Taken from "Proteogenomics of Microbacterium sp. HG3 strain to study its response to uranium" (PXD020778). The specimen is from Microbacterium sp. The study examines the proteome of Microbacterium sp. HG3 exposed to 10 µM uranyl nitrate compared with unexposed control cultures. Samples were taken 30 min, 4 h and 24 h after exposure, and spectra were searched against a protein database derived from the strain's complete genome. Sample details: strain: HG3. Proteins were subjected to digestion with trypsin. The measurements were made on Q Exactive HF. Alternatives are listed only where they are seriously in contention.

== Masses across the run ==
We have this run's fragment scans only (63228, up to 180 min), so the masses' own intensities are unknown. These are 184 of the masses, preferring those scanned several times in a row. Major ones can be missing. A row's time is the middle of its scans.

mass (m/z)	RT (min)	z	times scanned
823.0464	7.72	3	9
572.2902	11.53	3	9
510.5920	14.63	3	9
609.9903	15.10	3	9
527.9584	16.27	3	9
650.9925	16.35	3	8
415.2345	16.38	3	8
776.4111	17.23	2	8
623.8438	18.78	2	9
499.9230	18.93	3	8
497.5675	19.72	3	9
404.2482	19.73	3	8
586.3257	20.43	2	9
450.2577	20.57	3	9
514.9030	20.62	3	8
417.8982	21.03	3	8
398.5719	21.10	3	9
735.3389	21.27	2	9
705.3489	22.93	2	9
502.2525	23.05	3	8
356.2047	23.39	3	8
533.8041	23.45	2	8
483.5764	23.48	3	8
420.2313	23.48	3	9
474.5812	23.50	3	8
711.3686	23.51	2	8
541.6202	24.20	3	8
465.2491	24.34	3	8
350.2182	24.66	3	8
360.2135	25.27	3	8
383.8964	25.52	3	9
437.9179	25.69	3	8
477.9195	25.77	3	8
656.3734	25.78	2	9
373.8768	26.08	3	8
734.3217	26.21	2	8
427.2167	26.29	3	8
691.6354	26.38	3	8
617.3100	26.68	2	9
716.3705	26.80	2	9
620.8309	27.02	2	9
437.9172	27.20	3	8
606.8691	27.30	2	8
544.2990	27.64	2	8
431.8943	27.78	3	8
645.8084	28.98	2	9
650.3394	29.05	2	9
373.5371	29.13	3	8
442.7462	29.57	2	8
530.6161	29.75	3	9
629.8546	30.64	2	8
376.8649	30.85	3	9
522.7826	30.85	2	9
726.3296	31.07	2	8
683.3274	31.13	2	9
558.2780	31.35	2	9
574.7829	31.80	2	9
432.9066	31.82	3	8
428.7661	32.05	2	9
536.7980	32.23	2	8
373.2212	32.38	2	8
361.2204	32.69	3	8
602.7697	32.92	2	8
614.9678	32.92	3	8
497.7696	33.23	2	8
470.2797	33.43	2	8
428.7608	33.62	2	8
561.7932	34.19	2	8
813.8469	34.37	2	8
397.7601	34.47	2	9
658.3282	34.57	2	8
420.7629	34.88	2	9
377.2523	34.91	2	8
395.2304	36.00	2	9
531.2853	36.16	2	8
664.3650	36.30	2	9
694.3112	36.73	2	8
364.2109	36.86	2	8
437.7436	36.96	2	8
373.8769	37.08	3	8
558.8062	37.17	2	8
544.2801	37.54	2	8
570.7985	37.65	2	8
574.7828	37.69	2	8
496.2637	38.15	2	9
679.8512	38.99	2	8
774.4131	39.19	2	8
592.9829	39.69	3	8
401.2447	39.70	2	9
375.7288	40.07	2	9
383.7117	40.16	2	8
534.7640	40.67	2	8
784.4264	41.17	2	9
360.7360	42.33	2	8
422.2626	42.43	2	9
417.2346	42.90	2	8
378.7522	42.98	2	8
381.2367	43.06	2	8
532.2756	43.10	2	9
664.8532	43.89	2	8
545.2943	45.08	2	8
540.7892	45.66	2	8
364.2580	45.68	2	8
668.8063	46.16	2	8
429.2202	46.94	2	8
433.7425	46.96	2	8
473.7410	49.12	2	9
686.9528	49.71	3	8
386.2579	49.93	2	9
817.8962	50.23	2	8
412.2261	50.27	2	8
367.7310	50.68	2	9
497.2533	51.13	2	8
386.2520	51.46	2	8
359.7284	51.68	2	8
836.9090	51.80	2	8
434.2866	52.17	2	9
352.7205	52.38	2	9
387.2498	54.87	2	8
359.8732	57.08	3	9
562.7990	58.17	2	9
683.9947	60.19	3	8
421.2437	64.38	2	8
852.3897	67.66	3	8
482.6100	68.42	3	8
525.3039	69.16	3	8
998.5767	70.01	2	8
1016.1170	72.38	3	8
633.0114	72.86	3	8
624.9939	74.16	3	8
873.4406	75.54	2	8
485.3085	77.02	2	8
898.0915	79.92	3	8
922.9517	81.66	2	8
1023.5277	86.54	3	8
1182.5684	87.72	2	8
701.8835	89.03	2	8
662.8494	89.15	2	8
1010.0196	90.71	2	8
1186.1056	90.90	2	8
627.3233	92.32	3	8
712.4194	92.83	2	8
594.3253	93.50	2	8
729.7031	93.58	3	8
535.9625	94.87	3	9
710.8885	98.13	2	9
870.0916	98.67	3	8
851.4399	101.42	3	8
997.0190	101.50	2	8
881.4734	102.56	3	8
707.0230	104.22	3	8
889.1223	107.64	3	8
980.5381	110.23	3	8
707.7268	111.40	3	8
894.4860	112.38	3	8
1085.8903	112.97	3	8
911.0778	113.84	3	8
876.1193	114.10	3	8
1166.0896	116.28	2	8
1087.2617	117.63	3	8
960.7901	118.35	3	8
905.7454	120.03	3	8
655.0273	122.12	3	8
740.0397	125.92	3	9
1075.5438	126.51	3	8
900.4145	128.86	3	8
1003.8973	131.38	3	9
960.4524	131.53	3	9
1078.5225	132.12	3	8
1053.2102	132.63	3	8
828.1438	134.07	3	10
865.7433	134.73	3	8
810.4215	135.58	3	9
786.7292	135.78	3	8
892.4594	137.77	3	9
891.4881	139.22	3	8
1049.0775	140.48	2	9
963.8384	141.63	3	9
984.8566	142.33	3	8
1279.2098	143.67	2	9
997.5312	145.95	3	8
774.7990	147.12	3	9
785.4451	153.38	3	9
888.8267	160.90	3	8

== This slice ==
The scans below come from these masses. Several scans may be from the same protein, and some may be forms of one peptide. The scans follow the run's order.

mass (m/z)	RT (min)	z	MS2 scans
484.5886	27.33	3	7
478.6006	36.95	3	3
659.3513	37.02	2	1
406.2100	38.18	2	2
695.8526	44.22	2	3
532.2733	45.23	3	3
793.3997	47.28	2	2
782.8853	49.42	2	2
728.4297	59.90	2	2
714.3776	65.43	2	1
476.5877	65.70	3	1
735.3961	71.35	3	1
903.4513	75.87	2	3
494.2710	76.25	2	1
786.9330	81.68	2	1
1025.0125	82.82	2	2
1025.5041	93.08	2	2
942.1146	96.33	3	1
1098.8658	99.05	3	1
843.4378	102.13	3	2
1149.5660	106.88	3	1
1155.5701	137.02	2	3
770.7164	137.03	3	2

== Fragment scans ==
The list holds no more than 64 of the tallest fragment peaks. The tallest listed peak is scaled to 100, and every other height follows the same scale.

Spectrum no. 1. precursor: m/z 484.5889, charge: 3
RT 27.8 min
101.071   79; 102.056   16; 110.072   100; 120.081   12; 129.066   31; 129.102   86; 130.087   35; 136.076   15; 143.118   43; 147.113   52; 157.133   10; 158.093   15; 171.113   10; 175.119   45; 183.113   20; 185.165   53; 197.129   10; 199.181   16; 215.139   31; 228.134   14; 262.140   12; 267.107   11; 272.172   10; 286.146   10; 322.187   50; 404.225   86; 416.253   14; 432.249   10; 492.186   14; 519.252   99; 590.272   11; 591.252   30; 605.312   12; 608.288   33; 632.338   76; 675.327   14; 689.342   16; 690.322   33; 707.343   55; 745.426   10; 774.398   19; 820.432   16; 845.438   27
Likeliest peptide: QQHDVVIIDTAGR (confidence 90%)
Protein: Signal recognition particle protein (ffh, A0AAD3ZZP9, Microbacterium maritypicum)
Ion assignments:
175.12 → y1
404.23 → y4
519.25 → y5
632.34 → y6
745.43 → y7
608.29 → b5
707.34 → b6
820.43 → b7
158.09 → y1-NH3
286.15 → y3-NH3
492.19 → b4-NH3
590.27 → b5-H2O
591.25 → b5-NH3
689.34 → b6-H2O
690.32 → b6-NH3
101.07 → a1
110.07 → imm. H
Looks chimeric with: GAVIEHAVNEGLDK [z=3] - b2 129.07, y1 147.11, b3 228.13, y2 262.14, y4 432.25, y6 675.33, y7 774.40, y8 845.44

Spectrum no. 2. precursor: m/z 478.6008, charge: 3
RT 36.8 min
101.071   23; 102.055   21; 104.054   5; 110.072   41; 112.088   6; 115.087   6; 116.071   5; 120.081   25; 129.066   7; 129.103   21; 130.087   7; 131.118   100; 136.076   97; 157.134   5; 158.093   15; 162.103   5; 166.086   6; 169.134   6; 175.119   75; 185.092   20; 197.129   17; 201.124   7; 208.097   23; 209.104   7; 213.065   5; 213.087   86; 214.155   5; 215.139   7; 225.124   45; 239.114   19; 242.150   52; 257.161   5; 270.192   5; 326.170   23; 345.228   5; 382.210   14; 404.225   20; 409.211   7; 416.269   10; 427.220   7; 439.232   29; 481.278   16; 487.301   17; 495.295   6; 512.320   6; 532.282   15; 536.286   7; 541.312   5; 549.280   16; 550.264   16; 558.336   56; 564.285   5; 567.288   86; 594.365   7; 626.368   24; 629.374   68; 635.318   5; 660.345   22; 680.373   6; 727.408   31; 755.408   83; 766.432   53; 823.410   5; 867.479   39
Likeliest peptide: IQPDITHAAAAAVR (confidence 99%)
Protein: Glycoside hydrolase family 3 C-terminal domain-containing protein (NMQ05_01810, A0ACD4B782, Microbacterium maritypicum)
Ion assignments:
175.12 → y1
345.23 → y3
416.27 → y4
487.30 → y5
558.34 → y6
629.37 → y7
766.43 → y8
867.48 → y9
242.15 → b2
158.09 → y1-NH3
257.16 → y2-NH3
541.31 → y6-NH3
225.12 → b2-NH3
536.29 → b11-H2O^2
214.16 → a2
326.17 → int. PDI
427.22 → int. PDIT
635.32 → int. PDITHA
101.07 → imm. Q
110.07 → imm. H
112.09 → imm. R-NH3

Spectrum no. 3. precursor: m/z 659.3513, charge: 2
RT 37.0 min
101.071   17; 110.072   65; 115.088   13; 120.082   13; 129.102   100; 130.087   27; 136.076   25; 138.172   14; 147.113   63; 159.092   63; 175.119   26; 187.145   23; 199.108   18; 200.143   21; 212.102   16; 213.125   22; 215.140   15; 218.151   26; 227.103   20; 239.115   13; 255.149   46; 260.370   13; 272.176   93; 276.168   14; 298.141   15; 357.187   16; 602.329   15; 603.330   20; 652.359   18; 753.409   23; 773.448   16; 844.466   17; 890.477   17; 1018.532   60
Likeliest peptide: WLGAHTGYTLAK (confidence 99%)
Protein: NAD(P)-dependent oxidoreductase (NMQ05_16205, A0ACD4B5H1, Microbacterium maritypicum)
Ion assignments:
147.11 → y1
218.15 → y2
652.36 → y6
753.41 → y7
890.48 → y8
1018.53 → y10
357.19 → b3
129.10 → y1-H2O
130.09 → y1-NH3
272.18 → a2
187.15 → int. TL-CO
215.14 → int. TL
239.12 → int. HT
110.07 → imm. H
136.08 → imm. Y
159.09 → imm. W

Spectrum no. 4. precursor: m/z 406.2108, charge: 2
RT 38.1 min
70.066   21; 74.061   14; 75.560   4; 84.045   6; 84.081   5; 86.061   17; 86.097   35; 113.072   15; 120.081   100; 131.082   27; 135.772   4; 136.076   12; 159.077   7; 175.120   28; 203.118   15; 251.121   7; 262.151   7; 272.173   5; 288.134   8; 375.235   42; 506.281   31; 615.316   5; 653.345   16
Likeliest peptide: GTFMLSR (confidence 99%)
Protein: NAD(P)-dependent oxidoreductase (NMQ05_16205, A0ACD4B5H1, Microbacterium maritypicum)
Ion assignments:
175.12 → y1
262.15 → y2
375.24 → y3
506.28 → y4
653.35 → y5
159.08 → b2
288.13 → b3-H2O
131.08 → a2
74.06 → imm. T
86.10 → imm. L/I
120.08 → imm. F

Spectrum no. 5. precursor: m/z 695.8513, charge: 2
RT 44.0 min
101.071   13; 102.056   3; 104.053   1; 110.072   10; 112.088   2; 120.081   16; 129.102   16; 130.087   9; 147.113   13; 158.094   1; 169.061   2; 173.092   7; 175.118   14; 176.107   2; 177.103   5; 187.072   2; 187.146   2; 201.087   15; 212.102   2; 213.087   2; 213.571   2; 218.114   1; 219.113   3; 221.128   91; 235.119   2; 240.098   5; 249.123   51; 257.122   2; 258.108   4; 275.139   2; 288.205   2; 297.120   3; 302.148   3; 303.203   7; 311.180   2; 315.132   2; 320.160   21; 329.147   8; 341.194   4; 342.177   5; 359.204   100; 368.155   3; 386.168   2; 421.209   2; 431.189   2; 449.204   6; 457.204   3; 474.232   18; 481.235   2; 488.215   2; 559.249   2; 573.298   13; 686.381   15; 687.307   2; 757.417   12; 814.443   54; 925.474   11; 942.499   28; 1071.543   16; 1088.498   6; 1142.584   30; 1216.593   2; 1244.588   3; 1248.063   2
Likeliest peptide: TFAEQGALVDPSR (confidence 99%)
Ion assignments:
175.12 → y1
359.20 → y3
474.23 → y4
573.30 → y5
686.38 → y6
757.42 → y7
814.44 → y8
942.50 → y9
1071.54 → y10
1142.58 → y11
249.12 → b2
320.16 → b3
449.20 → b4
1216.59 → b12
158.09 → y1-NH3
341.19 → y3-H2O
342.18 → y3-NH3
457.20 → y4-NH3
925.47 → y9-NH3
302.15 → b3-H2O
431.19 → b4-H2O
559.25 → b5-H2O
687.31 → b7-H2O
221.13 → a2
421.21 → a4
173.09 → int. AE-CO
201.09 → int. AE
213.09 → int. DP
219.11 → int. FA
240.10 → int. EQ-H2O
257.12 → int. QGA
258.11 → int. EQ
297.12 → int. EQG-H2O
315.13 → int. EQG
329.15 → int. AEQ
386.17 → int. AEQG
101.07 → imm. Q
102.06 → imm. E
112.09 → imm. R-NH3
120.08 → imm. F

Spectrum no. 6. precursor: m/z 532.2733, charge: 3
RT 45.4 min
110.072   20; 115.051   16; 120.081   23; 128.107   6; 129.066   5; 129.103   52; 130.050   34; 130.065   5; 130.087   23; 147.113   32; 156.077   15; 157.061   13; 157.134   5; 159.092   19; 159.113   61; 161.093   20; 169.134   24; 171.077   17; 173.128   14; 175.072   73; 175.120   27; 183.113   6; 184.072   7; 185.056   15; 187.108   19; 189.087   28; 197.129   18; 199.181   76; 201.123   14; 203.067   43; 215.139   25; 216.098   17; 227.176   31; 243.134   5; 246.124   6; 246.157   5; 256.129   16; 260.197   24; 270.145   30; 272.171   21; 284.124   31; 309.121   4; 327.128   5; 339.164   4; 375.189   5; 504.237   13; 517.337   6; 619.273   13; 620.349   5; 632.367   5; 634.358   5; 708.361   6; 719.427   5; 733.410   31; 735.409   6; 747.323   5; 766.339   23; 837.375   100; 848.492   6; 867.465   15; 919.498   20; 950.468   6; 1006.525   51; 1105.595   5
Likeliest peptide: DSVTSVSWTDKELK (confidence 90%)
Protein: Glycoside hydrolase family 3 C-terminal domain-containing protein (NMQ05_01810, A0ACD4B782, Microbacterium maritypicum)
Ion assignments:
147.11 → y1
260.20 → y2
517.34 → y4
632.37 → y5
733.41 → y6
919.50 → y7
1006.53 → y8
1105.60 → y9
203.07 → b2
129.10 → y1-H2O
130.09 → y1-NH3
185.06 → b2-H2O
284.12 → b3-H2O
175.07 → a2
375.19 → int. SVTS
159.09 → imm. W

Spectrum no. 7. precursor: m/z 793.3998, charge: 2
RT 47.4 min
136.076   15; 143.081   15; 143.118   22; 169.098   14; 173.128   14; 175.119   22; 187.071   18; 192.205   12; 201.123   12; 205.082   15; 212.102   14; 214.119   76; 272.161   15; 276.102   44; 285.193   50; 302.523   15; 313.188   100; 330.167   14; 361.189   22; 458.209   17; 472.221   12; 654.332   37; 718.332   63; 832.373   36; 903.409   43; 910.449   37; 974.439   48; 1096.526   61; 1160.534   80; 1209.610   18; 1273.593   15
Likeliest peptide: AAAVIWAANPGM(+15.99)QGGR (confidence 99%)
Protein: Glycoside hydrolase family 3 C-terminal domain-containing protein (NMQ05_01810, A0ACD4B782, Microbacterium maritypicum)
Ion assignments:
175.12 → y1
718.33 → y7
832.37 → y8
903.41 → y9
974.44 → y10
1160.53 → y11
1273.59 → y12
143.08 → b2
214.12 → b3
313.19 → b4
654.33 → y7-CH4SO
910.45 → y10-CH4SO
1096.53 → y11-CH4SO
1209.61 → y12-CH4SO
285.19 → a4
212.10 → int. NP
276.10 → int. M(+15.99)Q

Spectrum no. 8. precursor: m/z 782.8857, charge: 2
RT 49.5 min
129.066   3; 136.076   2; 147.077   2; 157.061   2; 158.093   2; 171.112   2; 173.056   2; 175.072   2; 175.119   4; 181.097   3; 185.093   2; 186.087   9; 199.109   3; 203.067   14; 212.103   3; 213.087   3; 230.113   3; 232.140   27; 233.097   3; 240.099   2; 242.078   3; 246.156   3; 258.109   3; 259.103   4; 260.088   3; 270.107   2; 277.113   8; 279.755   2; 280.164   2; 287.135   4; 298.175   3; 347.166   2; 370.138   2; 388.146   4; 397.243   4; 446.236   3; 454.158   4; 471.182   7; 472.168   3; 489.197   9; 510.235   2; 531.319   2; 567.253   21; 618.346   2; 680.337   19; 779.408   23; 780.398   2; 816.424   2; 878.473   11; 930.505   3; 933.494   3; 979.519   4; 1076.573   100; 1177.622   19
Likeliest peptide: SDGQTPTVVIGYDGR (confidence 99%)
Ion assignments:
175.12 → y1
232.14 → y2
347.17 → y3
510.24 → y4
567.25 → y5
680.34 → y6
779.41 → y7
878.47 → y8
979.52 → y9
1076.57 → y10
1177.62 → y11
203.07 → b2
260.09 → b3
388.15 → b4
489.20 → b5
158.09 → y1-NH3
242.08 → b3-H2O
370.14 → b4-H2O
471.18 → b5-H2O
472.17 → b5-NH3
175.07 → a2
171.11 → int. IG
173.06 → int. DG
181.10 → int. TP-H2O
186.09 → int. GQ
199.11 → int. TP
212.10 → int. QT-H2O
230.11 → int. QT
280.16 → int. PTV-H2O
287.14 → int. GQT
298.18 → int. PTV
397.24 → int. PTVV
136.08 → imm. Y

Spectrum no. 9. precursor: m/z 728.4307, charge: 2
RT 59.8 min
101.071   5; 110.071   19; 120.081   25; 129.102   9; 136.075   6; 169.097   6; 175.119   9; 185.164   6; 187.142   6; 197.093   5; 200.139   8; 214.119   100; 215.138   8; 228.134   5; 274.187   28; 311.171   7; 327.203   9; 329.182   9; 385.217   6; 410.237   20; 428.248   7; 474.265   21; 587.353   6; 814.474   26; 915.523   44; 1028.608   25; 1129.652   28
Likeliest peptide: VNITITGAVIAQQK (confidence 99%)
Ion assignments:
474.27 → y4
587.35 → y5
814.47 → y8
915.52 → y9
1028.61 → y10
1129.65 → y11
214.12 → b2
327.20 → b3
428.25 → b4
129.10 → y1-H2O
385.22 → y3-H2O
197.09 → b2-NH3
410.24 → b4-H2O
187.14 → int. IT-CO
200.14 → int. NI-CO
215.14 → int. IT
228.13 → int. NI
311.17 → int. NIT-H2O
329.18 → int. NIT
101.07 → imm. Q

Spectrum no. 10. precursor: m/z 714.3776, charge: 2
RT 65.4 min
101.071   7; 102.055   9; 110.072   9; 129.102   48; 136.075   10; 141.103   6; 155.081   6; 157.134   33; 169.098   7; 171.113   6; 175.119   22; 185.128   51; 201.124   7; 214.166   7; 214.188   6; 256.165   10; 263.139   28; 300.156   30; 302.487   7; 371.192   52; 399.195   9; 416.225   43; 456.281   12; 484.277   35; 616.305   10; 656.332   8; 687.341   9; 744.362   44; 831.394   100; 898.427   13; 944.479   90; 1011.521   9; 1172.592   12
Likeliest peptide: ALADIISGAAEPSGR (confidence 99%)
Protein: Glycoside hydrolase family 3 C-terminal domain-containing protein (NMQ05_01810, A0ACD4B782, Microbacterium maritypicum)
Ion assignments:
175.12 → y1
416.23 → y4
616.31 → y6
687.34 → y7
744.36 → y8
831.39 → y9
944.48 → y10
1172.59 → y12
185.13 → b2
256.17 → b3
371.19 → b4
484.28 → b5
399.20 → y4-NH3
157.13 → a2
456.28 → a5
201.12 → int. IS
300.16 → int. LAD
102.06 → imm. E

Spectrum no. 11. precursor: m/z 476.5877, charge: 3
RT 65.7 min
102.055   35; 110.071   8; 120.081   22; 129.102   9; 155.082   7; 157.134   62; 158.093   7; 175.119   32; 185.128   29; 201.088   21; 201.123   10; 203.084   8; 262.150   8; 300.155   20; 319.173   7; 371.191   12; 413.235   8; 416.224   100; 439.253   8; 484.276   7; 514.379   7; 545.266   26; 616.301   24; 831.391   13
Same neutral mass as scan 10, at another charge and at about the same time. Shared peaks include scan 10's b2, b4, b5, y1, y4, y6 and y9.
Likeliest peptide: ALADIISGAAEPSGR (confidence 99%)
Protein: Glycoside hydrolase family 3 C-terminal domain-containing protein (NMQ05_01810, A0ACD4B782, Microbacterium maritypicum)
Ion assignments:
175.12 → y1
319.17 → y3
416.22 → y4
545.27 → y5
616.30 → y6
831.39 → y9
185.13 → b2
371.19 → b4
484.28 → b5
158.09 → y1-NH3
157.13 → a2
201.09 → int. AE
201.12 → int. IS
300.16 → int. LAD
413.24 → int. LADI
102.06 → imm. E

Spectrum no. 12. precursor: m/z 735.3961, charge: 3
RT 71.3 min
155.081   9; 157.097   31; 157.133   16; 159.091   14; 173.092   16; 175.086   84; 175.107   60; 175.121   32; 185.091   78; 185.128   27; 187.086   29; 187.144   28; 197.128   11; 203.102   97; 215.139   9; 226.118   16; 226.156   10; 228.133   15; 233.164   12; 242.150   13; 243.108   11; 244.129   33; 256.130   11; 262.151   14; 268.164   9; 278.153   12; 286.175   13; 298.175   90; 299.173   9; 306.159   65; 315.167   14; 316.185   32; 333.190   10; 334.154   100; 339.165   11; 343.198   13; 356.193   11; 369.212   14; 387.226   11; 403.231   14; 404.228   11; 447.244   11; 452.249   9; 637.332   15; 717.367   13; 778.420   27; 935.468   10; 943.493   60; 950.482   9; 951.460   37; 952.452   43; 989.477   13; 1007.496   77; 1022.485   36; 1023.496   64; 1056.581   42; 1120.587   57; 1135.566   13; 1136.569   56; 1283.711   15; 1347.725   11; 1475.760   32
Likeliest peptide: TTIATAAVQNLLGGDKVM(+15.99)AASR (confidence 99%)
Protein: NAD(P)-dependent oxidoreductase (NMQ05_16205, A0ACD4B5H1, Microbacterium maritypicum)
Ion assignments:
175.12 → y1
262.15 → y2
333.19 → y3
404.23 → y4
778.42 → y7
950.48 → y9
1007.50 → y10
1120.59 → y11
1347.73 → y13
1475.76 → y14
203.10 → b2
316.19 → b3
387.23 → b4
989.48 → y10-H2O
1056.58 → y11-CH4SO
1283.71 → y13-CH4SO
185.09 → b2-H2O
298.18 → b3-H2O
369.21 → b4-H2O
175.11 → a2
226.12 → int. ATA-H2O
228.13 → int. LGG
242.15 → int. AAV
244.13 → int. ATA
299.17 → int. AVQ
315.17 → int. ATAA
343.20 → int. DKV
356.19 → int. QNL

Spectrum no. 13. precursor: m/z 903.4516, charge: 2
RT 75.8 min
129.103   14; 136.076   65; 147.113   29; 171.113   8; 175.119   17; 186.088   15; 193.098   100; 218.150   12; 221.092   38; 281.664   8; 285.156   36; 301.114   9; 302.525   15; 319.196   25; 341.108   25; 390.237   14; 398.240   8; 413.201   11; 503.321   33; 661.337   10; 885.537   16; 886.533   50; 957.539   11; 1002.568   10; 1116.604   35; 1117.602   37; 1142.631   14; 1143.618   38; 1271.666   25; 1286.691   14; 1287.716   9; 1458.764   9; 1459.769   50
Likeliest peptide: GYQGDGLDDPTAILATAK (confidence 90%)
Protein: Glycoside hydrolase family 3 C-terminal domain-containing protein (NMQ05_01810, A0ACD4B782, Microbacterium maritypicum)
Ion assignments:
147.11 → y1
218.15 → y2
319.20 → y3
390.24 → y4
503.32 → y5
885.54 → y9
221.09 → b2
129.10 → y1-H2O
193.10 → a2
171.11 → int. GL
186.09 → int. QG
301.11 → int. QGD
136.08 → imm. Y

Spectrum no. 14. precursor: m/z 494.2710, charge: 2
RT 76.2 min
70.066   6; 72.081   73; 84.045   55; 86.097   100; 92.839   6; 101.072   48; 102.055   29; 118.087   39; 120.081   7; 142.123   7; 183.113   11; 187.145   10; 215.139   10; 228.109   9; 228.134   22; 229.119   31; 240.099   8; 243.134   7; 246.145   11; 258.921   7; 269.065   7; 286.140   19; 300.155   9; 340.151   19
Likeliest peptide: LTVGELEQV (confidence 90%)
Ion assignments:
118.09 → y1
246.15 → y2
215.14 → b2
228.13 → y2-H2O
229.12 → y2-NH3
187.15 → a2
243.13 → int. EL
286.14 → int. VGE
300.16 → int. GEL
72.08 → imm. V
84.05 → imm. E-H2O
86.10 → imm. L/I
101.07 → imm. Q
102.06 → imm. E

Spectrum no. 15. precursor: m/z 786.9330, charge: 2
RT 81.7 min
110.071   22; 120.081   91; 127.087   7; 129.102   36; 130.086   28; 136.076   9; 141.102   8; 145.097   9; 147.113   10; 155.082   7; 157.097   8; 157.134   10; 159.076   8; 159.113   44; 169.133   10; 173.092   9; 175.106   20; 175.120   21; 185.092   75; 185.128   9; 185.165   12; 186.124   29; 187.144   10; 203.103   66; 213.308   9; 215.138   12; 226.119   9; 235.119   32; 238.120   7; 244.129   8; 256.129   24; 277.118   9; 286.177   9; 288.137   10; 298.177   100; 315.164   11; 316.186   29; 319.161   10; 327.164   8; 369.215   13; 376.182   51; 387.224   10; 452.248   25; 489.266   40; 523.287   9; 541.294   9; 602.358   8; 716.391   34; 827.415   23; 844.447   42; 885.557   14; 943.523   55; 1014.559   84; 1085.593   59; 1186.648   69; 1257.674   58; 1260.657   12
Compared with scan 12, this peptide measures about 631.32 Da lighter. Shared peaks include scan 12's b2, b3 and b4. Moved by the same mass: that scan's y9 to 319.16 (y3 here), y10 to 376.18 (y4 here), y11 to 489.27 (y5 here), y14 to 844.45 (y8 here).
Likeliest peptide: TTIATAAVQNLLGGDK (confidence 99%)
Protein: NAD(P)-dependent oxidoreductase (NMQ05_16205, A0ACD4B5H1, Microbacterium maritypicum)
Ion assignments:
147.11 → y1
319.16 → y3
376.18 → y4
489.27 → y5
602.36 → y6
716.39 → y7
844.45 → y8
943.52 → y9
1014.56 → y10
1085.59 → y11
1186.65 → y12
1257.67 → y13
203.10 → b2
316.19 → b3
387.22 → b4
129.10 → y1-H2O
130.09 → y1-NH3
244.13 → y2-H2O
827.42 → y8-NH3
185.09 → b2-H2O
298.18 → b3-H2O
369.22 → b4-H2O
541.29 → b6-H2O
175.11 → a2
145.10 → int. AT-CO
155.08 → int. AT-H2O
157.13 → int. IA-CO
173.09 → int. AT
185.13 → int. IA
187.14 → int. TI-CO
215.14 → int. TI
286.18 → int. TIA
315.16 → int. ATAA

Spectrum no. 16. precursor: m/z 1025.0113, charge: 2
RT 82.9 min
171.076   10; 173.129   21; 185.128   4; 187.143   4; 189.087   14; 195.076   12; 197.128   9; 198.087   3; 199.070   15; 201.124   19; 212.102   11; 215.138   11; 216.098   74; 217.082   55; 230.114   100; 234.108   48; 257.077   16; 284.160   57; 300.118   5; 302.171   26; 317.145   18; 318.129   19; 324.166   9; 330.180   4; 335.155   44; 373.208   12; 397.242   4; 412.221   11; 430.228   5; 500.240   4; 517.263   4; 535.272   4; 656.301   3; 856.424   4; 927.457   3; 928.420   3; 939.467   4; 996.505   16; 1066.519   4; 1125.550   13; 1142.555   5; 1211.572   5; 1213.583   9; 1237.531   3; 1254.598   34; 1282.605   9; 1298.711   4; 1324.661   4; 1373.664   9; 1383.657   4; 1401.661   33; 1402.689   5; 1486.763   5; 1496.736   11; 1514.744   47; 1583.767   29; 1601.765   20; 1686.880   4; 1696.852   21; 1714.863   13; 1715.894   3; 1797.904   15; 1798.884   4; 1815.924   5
Likeliest peptide: STLATNGTLHEEFLSLTQS (confidence 98%)
Ion assignments:
234.11 → y2
335.16 → y3
535.27 → y5
189.09 → b2
302.17 → b3
373.21 → b4
996.51 → b10
1125.55 → b11
1254.60 → b12
1401.66 → b13
1514.74 → b14
1714.86 → b16
1815.92 → b17
216.10 → y2-H2O
217.08 → y2-NH3
317.15 → y3-H2O
318.13 → y3-NH3
430.23 → y4-H2O
517.26 → y5-H2O
171.08 → b2-H2O
284.16 → b3-H2O
1383.66 → b13-H2O
1496.74 → b14-H2O
1583.77 → b15-H2O
1696.85 → b16-H2O
1797.90 → b17-H2O
1798.88 → b17-NH3
1373.66 → a13
173.13 → int. LS-CO
185.13 → int. LA
187.14 → int. TL-CO
197.13 → int. TL-H2O
201.12 → int. LS
212.10 → int. TQ-H2O
215.14 → int. TL
230.11 → int. TQ

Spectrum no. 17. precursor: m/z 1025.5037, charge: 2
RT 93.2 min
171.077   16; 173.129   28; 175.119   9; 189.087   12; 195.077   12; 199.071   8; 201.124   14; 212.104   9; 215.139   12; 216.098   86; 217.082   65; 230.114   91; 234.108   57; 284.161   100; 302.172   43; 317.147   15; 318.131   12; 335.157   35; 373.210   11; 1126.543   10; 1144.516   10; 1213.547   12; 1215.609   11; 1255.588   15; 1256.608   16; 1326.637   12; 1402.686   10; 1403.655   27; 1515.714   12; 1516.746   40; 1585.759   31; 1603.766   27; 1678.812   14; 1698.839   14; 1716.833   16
Against scan 16, this peptide measures about 0.98 Da heavier. The peaks in common include that scan's b2, b3, b4, y2 and y3. Moved by the same mass: that scan's b11 to 1126.54, b12 to 1255.59.
Likeliest peptide: STLATN(+0.98)GTLHEEFLSLTQS (confidence 80%) / anything else (confidence 20%)
Ion assignments:
234.11 → y2
335.16 → y3
189.09 → b2
302.17 → b3
373.21 → b4
1126.54 → b11
1255.59 → b12
216.10 → y2-H2O
217.08 → y2-NH3
317.15 → y3-H2O
318.13 → y3-NH3
171.08 → b2-H2O
284.16 → b3-H2O
1585.76 → b15-NH3
1698.84 → b16-NH3
173.13 → int. LS-CO
201.12 → int. LS
212.10 → int. TQ-H2O
215.14 → int. TL
230.11 → int. TQ

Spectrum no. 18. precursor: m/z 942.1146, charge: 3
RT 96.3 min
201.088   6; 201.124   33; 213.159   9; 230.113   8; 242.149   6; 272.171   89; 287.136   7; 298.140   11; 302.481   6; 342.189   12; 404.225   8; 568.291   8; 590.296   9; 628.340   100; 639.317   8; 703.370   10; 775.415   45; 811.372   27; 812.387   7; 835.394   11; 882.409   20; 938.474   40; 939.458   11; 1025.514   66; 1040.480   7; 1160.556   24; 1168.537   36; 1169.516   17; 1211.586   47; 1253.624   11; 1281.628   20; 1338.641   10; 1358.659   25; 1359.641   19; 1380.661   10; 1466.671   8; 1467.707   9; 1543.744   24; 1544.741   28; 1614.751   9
Likeliest peptide: RANPEAGDAGTQIGQFWSYFPLQDR (confidence 90%)
Ion assignments:
628.34 → y5
775.42 → y6
938.47 → y7
1025.51 → y8
1211.59 → y9
1358.66 → y10
1543.74 → y12
342.19 → b3
568.29 → b5
639.32 → b6
811.37 → b8
882.41 → b9
1040.48 → b11
1168.54 → b12
1281.63 → b13
1338.64 → b14
1253.62 → a13
201.09 → int. EA
230.11 → int. TQ
242.15 → int. QI
287.14 → int. GTQ
298.14 → int. PEA
1544.74 → y12 13C

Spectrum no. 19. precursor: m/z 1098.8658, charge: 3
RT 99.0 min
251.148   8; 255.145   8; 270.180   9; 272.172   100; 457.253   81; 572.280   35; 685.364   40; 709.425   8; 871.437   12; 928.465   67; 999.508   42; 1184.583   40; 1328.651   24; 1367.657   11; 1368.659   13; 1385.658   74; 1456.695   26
Likeliest peptide: VAVTGPLADDAQTQLGDWAGGSGQAGWLDGQPR (confidence 90%)
Protein: Glycoside hydrolase family 3 C-terminal domain-containing protein (NMQ05_01810, A0ACD4B782, Microbacterium maritypicum)
Ion assignments:
272.17 → y2
457.25 → y4
572.28 → y5
685.36 → y6
871.44 → y7
928.47 → y8
999.51 → y9
1184.58 → y11
1385.66 → y14
1456.70 → y15
270.18 → b3
709.43 → b8
255.15 → y2-NH3

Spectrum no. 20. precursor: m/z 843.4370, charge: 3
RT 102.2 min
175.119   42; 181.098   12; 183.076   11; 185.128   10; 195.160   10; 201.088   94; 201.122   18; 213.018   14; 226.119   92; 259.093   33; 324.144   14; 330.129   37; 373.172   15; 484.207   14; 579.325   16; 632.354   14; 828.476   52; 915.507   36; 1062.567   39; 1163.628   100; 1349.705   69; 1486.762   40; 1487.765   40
Likeliest peptide: ATAEEVAVTGIHWTFSPVLC(+57.02)IAR (confidence 90%)
Protein: Glycoside hydrolase family 3 C-terminal domain-containing protein (NMQ05_01810, A0ACD4B782, Microbacterium maritypicum)
Ion assignments:
175.12 → y1
632.35 → y5
828.48 → y7
915.51 → y8
1062.57 → y9
1163.63 → y10
1349.71 → y11
1486.76 → y12
373.17 → b4
226.12 → b3-H2O
484.21 → b5-H2O
183.08 → int. AE-H2O
185.13 → int. IA
201.09 → int. AE
201.12 → int. VT
259.09 → int. EE
324.14 → int. HW
330.13 → int. AEE
1487.77 → y12 13C

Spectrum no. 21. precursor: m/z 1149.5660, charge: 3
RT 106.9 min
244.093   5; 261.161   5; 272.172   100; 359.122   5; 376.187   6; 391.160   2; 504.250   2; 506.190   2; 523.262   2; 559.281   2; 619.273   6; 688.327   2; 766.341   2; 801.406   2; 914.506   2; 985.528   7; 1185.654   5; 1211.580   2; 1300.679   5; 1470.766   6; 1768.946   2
Likeliest peptide: LFDQDFPEEYKHEAQVGIDSLALLEATDPR (confidence 99%)
Ion assignments:
272.17 → y2
559.28 → y5
688.33 → y6
801.41 → y7
914.51 → y8
985.53 → y9
1185.65 → y11
1300.68 → y12
1470.77 → y14
1768.95 → y17
261.16 → b2
376.19 → b3
504.25 → b4
619.27 → b5
766.34 → b6
244.09 → int. DQ
359.12 → int. DQD
391.16 → int. FDQ
506.19 → int. FDQD

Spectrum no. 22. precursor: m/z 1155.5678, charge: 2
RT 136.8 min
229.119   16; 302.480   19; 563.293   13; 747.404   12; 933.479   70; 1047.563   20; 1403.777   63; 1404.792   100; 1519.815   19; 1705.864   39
Likeliest peptide: IDETFGEDPFLIGELASAMVR (confidence 90%)
Protein: Glycoside hydrolase family 3 C-terminal domain-containing protein (NMQ05_01810, A0ACD4B782, Microbacterium maritypicum)
Ion assignments:
563.29 → y5
747.40 → y7
933.48 → y9
1403.78 → y13
229.12 → b2
1404.79 → y13 13C

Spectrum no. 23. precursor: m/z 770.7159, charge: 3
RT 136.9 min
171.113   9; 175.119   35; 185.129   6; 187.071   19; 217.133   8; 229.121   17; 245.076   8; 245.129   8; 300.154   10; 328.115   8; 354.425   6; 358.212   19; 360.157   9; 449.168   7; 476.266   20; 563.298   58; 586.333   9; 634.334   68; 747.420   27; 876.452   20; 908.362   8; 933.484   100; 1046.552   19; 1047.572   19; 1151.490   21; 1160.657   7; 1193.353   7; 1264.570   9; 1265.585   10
Same neutral mass as scan 22, in a different charge state and at about the same time. The peaks in common include scan 22's b2, y5, y7 and y9.
Likeliest peptide: IDETFGEDPFLIGELASAMVR (confidence 99%)
Protein: Glycoside hydrolase family 3 C-terminal domain-containing protein (NMQ05_01810, A0ACD4B782, Microbacterium maritypicum)
Ion assignments:
175.12 → y1
476.27 → y4
563.30 → y5
634.33 → y6
747.42 → y7
933.48 → y9
229.12 → b2
1151.49 → b10
1264.57 → b11
171.11 → int. IG
185.13 → int. LA
187.07 → int. GE
217.13 → int. PF-CO
245.08 → int. DE
245.13 → int. PF
300.15 → int. IGE
358.21 → int. PFL
360.16 → int. DPF
449.17 → int. FGED

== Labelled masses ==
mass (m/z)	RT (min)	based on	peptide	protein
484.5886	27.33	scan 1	QQHDVVIIDTAGR	ffh
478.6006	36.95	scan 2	IQPDITHAAAAAVR	Glycoside hydrolase family 3 C-terminal domain-containing protein (A0ACD4B782)
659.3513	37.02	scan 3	WLGAHTGYTLAK	NAD(P)-dependent oxidoreductase (A0ACD4B5H1)
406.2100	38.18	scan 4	GTFMLSR	NAD(P)-dependent oxidoreductase (A0ACD4B5H1)
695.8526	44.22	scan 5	TFAEQGALVDPSR	-
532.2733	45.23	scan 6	DSVTSVSWTDKELK	Glycoside hydrolase family 3 C-terminal domain-containing protein (A0ACD4B782)
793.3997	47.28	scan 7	AAAVIWAANPGM(+15.99)QGGR	Glycoside hydrolase family 3 C-terminal domain-containing protein (A0ACD4B782)
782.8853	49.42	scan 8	SDGQTPTVVIGYDGR	-
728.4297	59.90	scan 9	VNITITGAVIAQQK	-
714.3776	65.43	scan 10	ALADIISGAAEPSGR	Glycoside hydrolase family 3 C-terminal domain-containing protein (A0ACD4B782)
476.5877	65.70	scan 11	ALADIISGAAEPSGR	Glycoside hydrolase family 3 C-terminal domain-containing protein (A0ACD4B782)
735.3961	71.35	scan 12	TTIATAAVQNLLGGDKVM(+15.99)AASR	NAD(P)-dependent oxidoreductase (A0ACD4B5H1)
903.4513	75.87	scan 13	GYQGDGLDDPTAILATAK	Glycoside hydrolase family 3 C-terminal domain-containing protein (A0ACD4B782)
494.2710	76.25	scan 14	LTVGELEQV	-
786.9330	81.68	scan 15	TTIATAAVQNLLGGDK	NAD(P)-dependent oxidoreductase (A0ACD4B5H1)
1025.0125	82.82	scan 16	STLATNGTLHEEFLSLTQS	-
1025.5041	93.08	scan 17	STLATN(+0.98)GTLHEEFLSLTQS (uncertain)	-
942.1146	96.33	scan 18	RANPEAGDAGTQIGQFWSYFPLQDR	-
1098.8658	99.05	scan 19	VAVTGPLADDAQTQLGDWAGGSGQAGWLDGQPR	Glycoside hydrolase family 3 C-terminal domain-containing protein (A0ACD4B782)
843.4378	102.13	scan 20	ATAEEVAVTGIHWTFSPVLC(+57.02)IAR	Glycoside hydrolase family 3 C-terminal domain-containing protein (A0ACD4B782)
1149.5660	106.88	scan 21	LFDQDFPEEYKHEAQVGIDSLALLEATDPR	-
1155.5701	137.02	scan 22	IDETFGEDPFLIGELASAMVR	Glycoside hydrolase family 3 C-terminal domain-containing protein (A0ACD4B782)
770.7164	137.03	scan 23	IDETFGEDPFLIGELASAMVR	Glycoside hydrolase family 3 C-terminal domain-containing protein (A0ACD4B782)

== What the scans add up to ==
- Scans 2, 6, 7, 10, 11, 13, 19, 20, 22 and 23: 8 peptides of Glycoside hydrolase family 3 C-terminal domain-containing protein (NMQ05_01810, A0ACD4B782, Microbacterium maritypicum). These scans cover residues 124-146, 153-191, 283-296, 393-425, 555-585 and 674-687 of its 748 residues.
- Scans 3, 4, 12 and 15: 4 peptides of NAD(P)-dependent oxidoreductase (NMQ05_16205, A0ACD4B5H1, Microbacterium maritypicum). These scans cover residues 123-129, 156-167 and 195-216 of its 276 residues.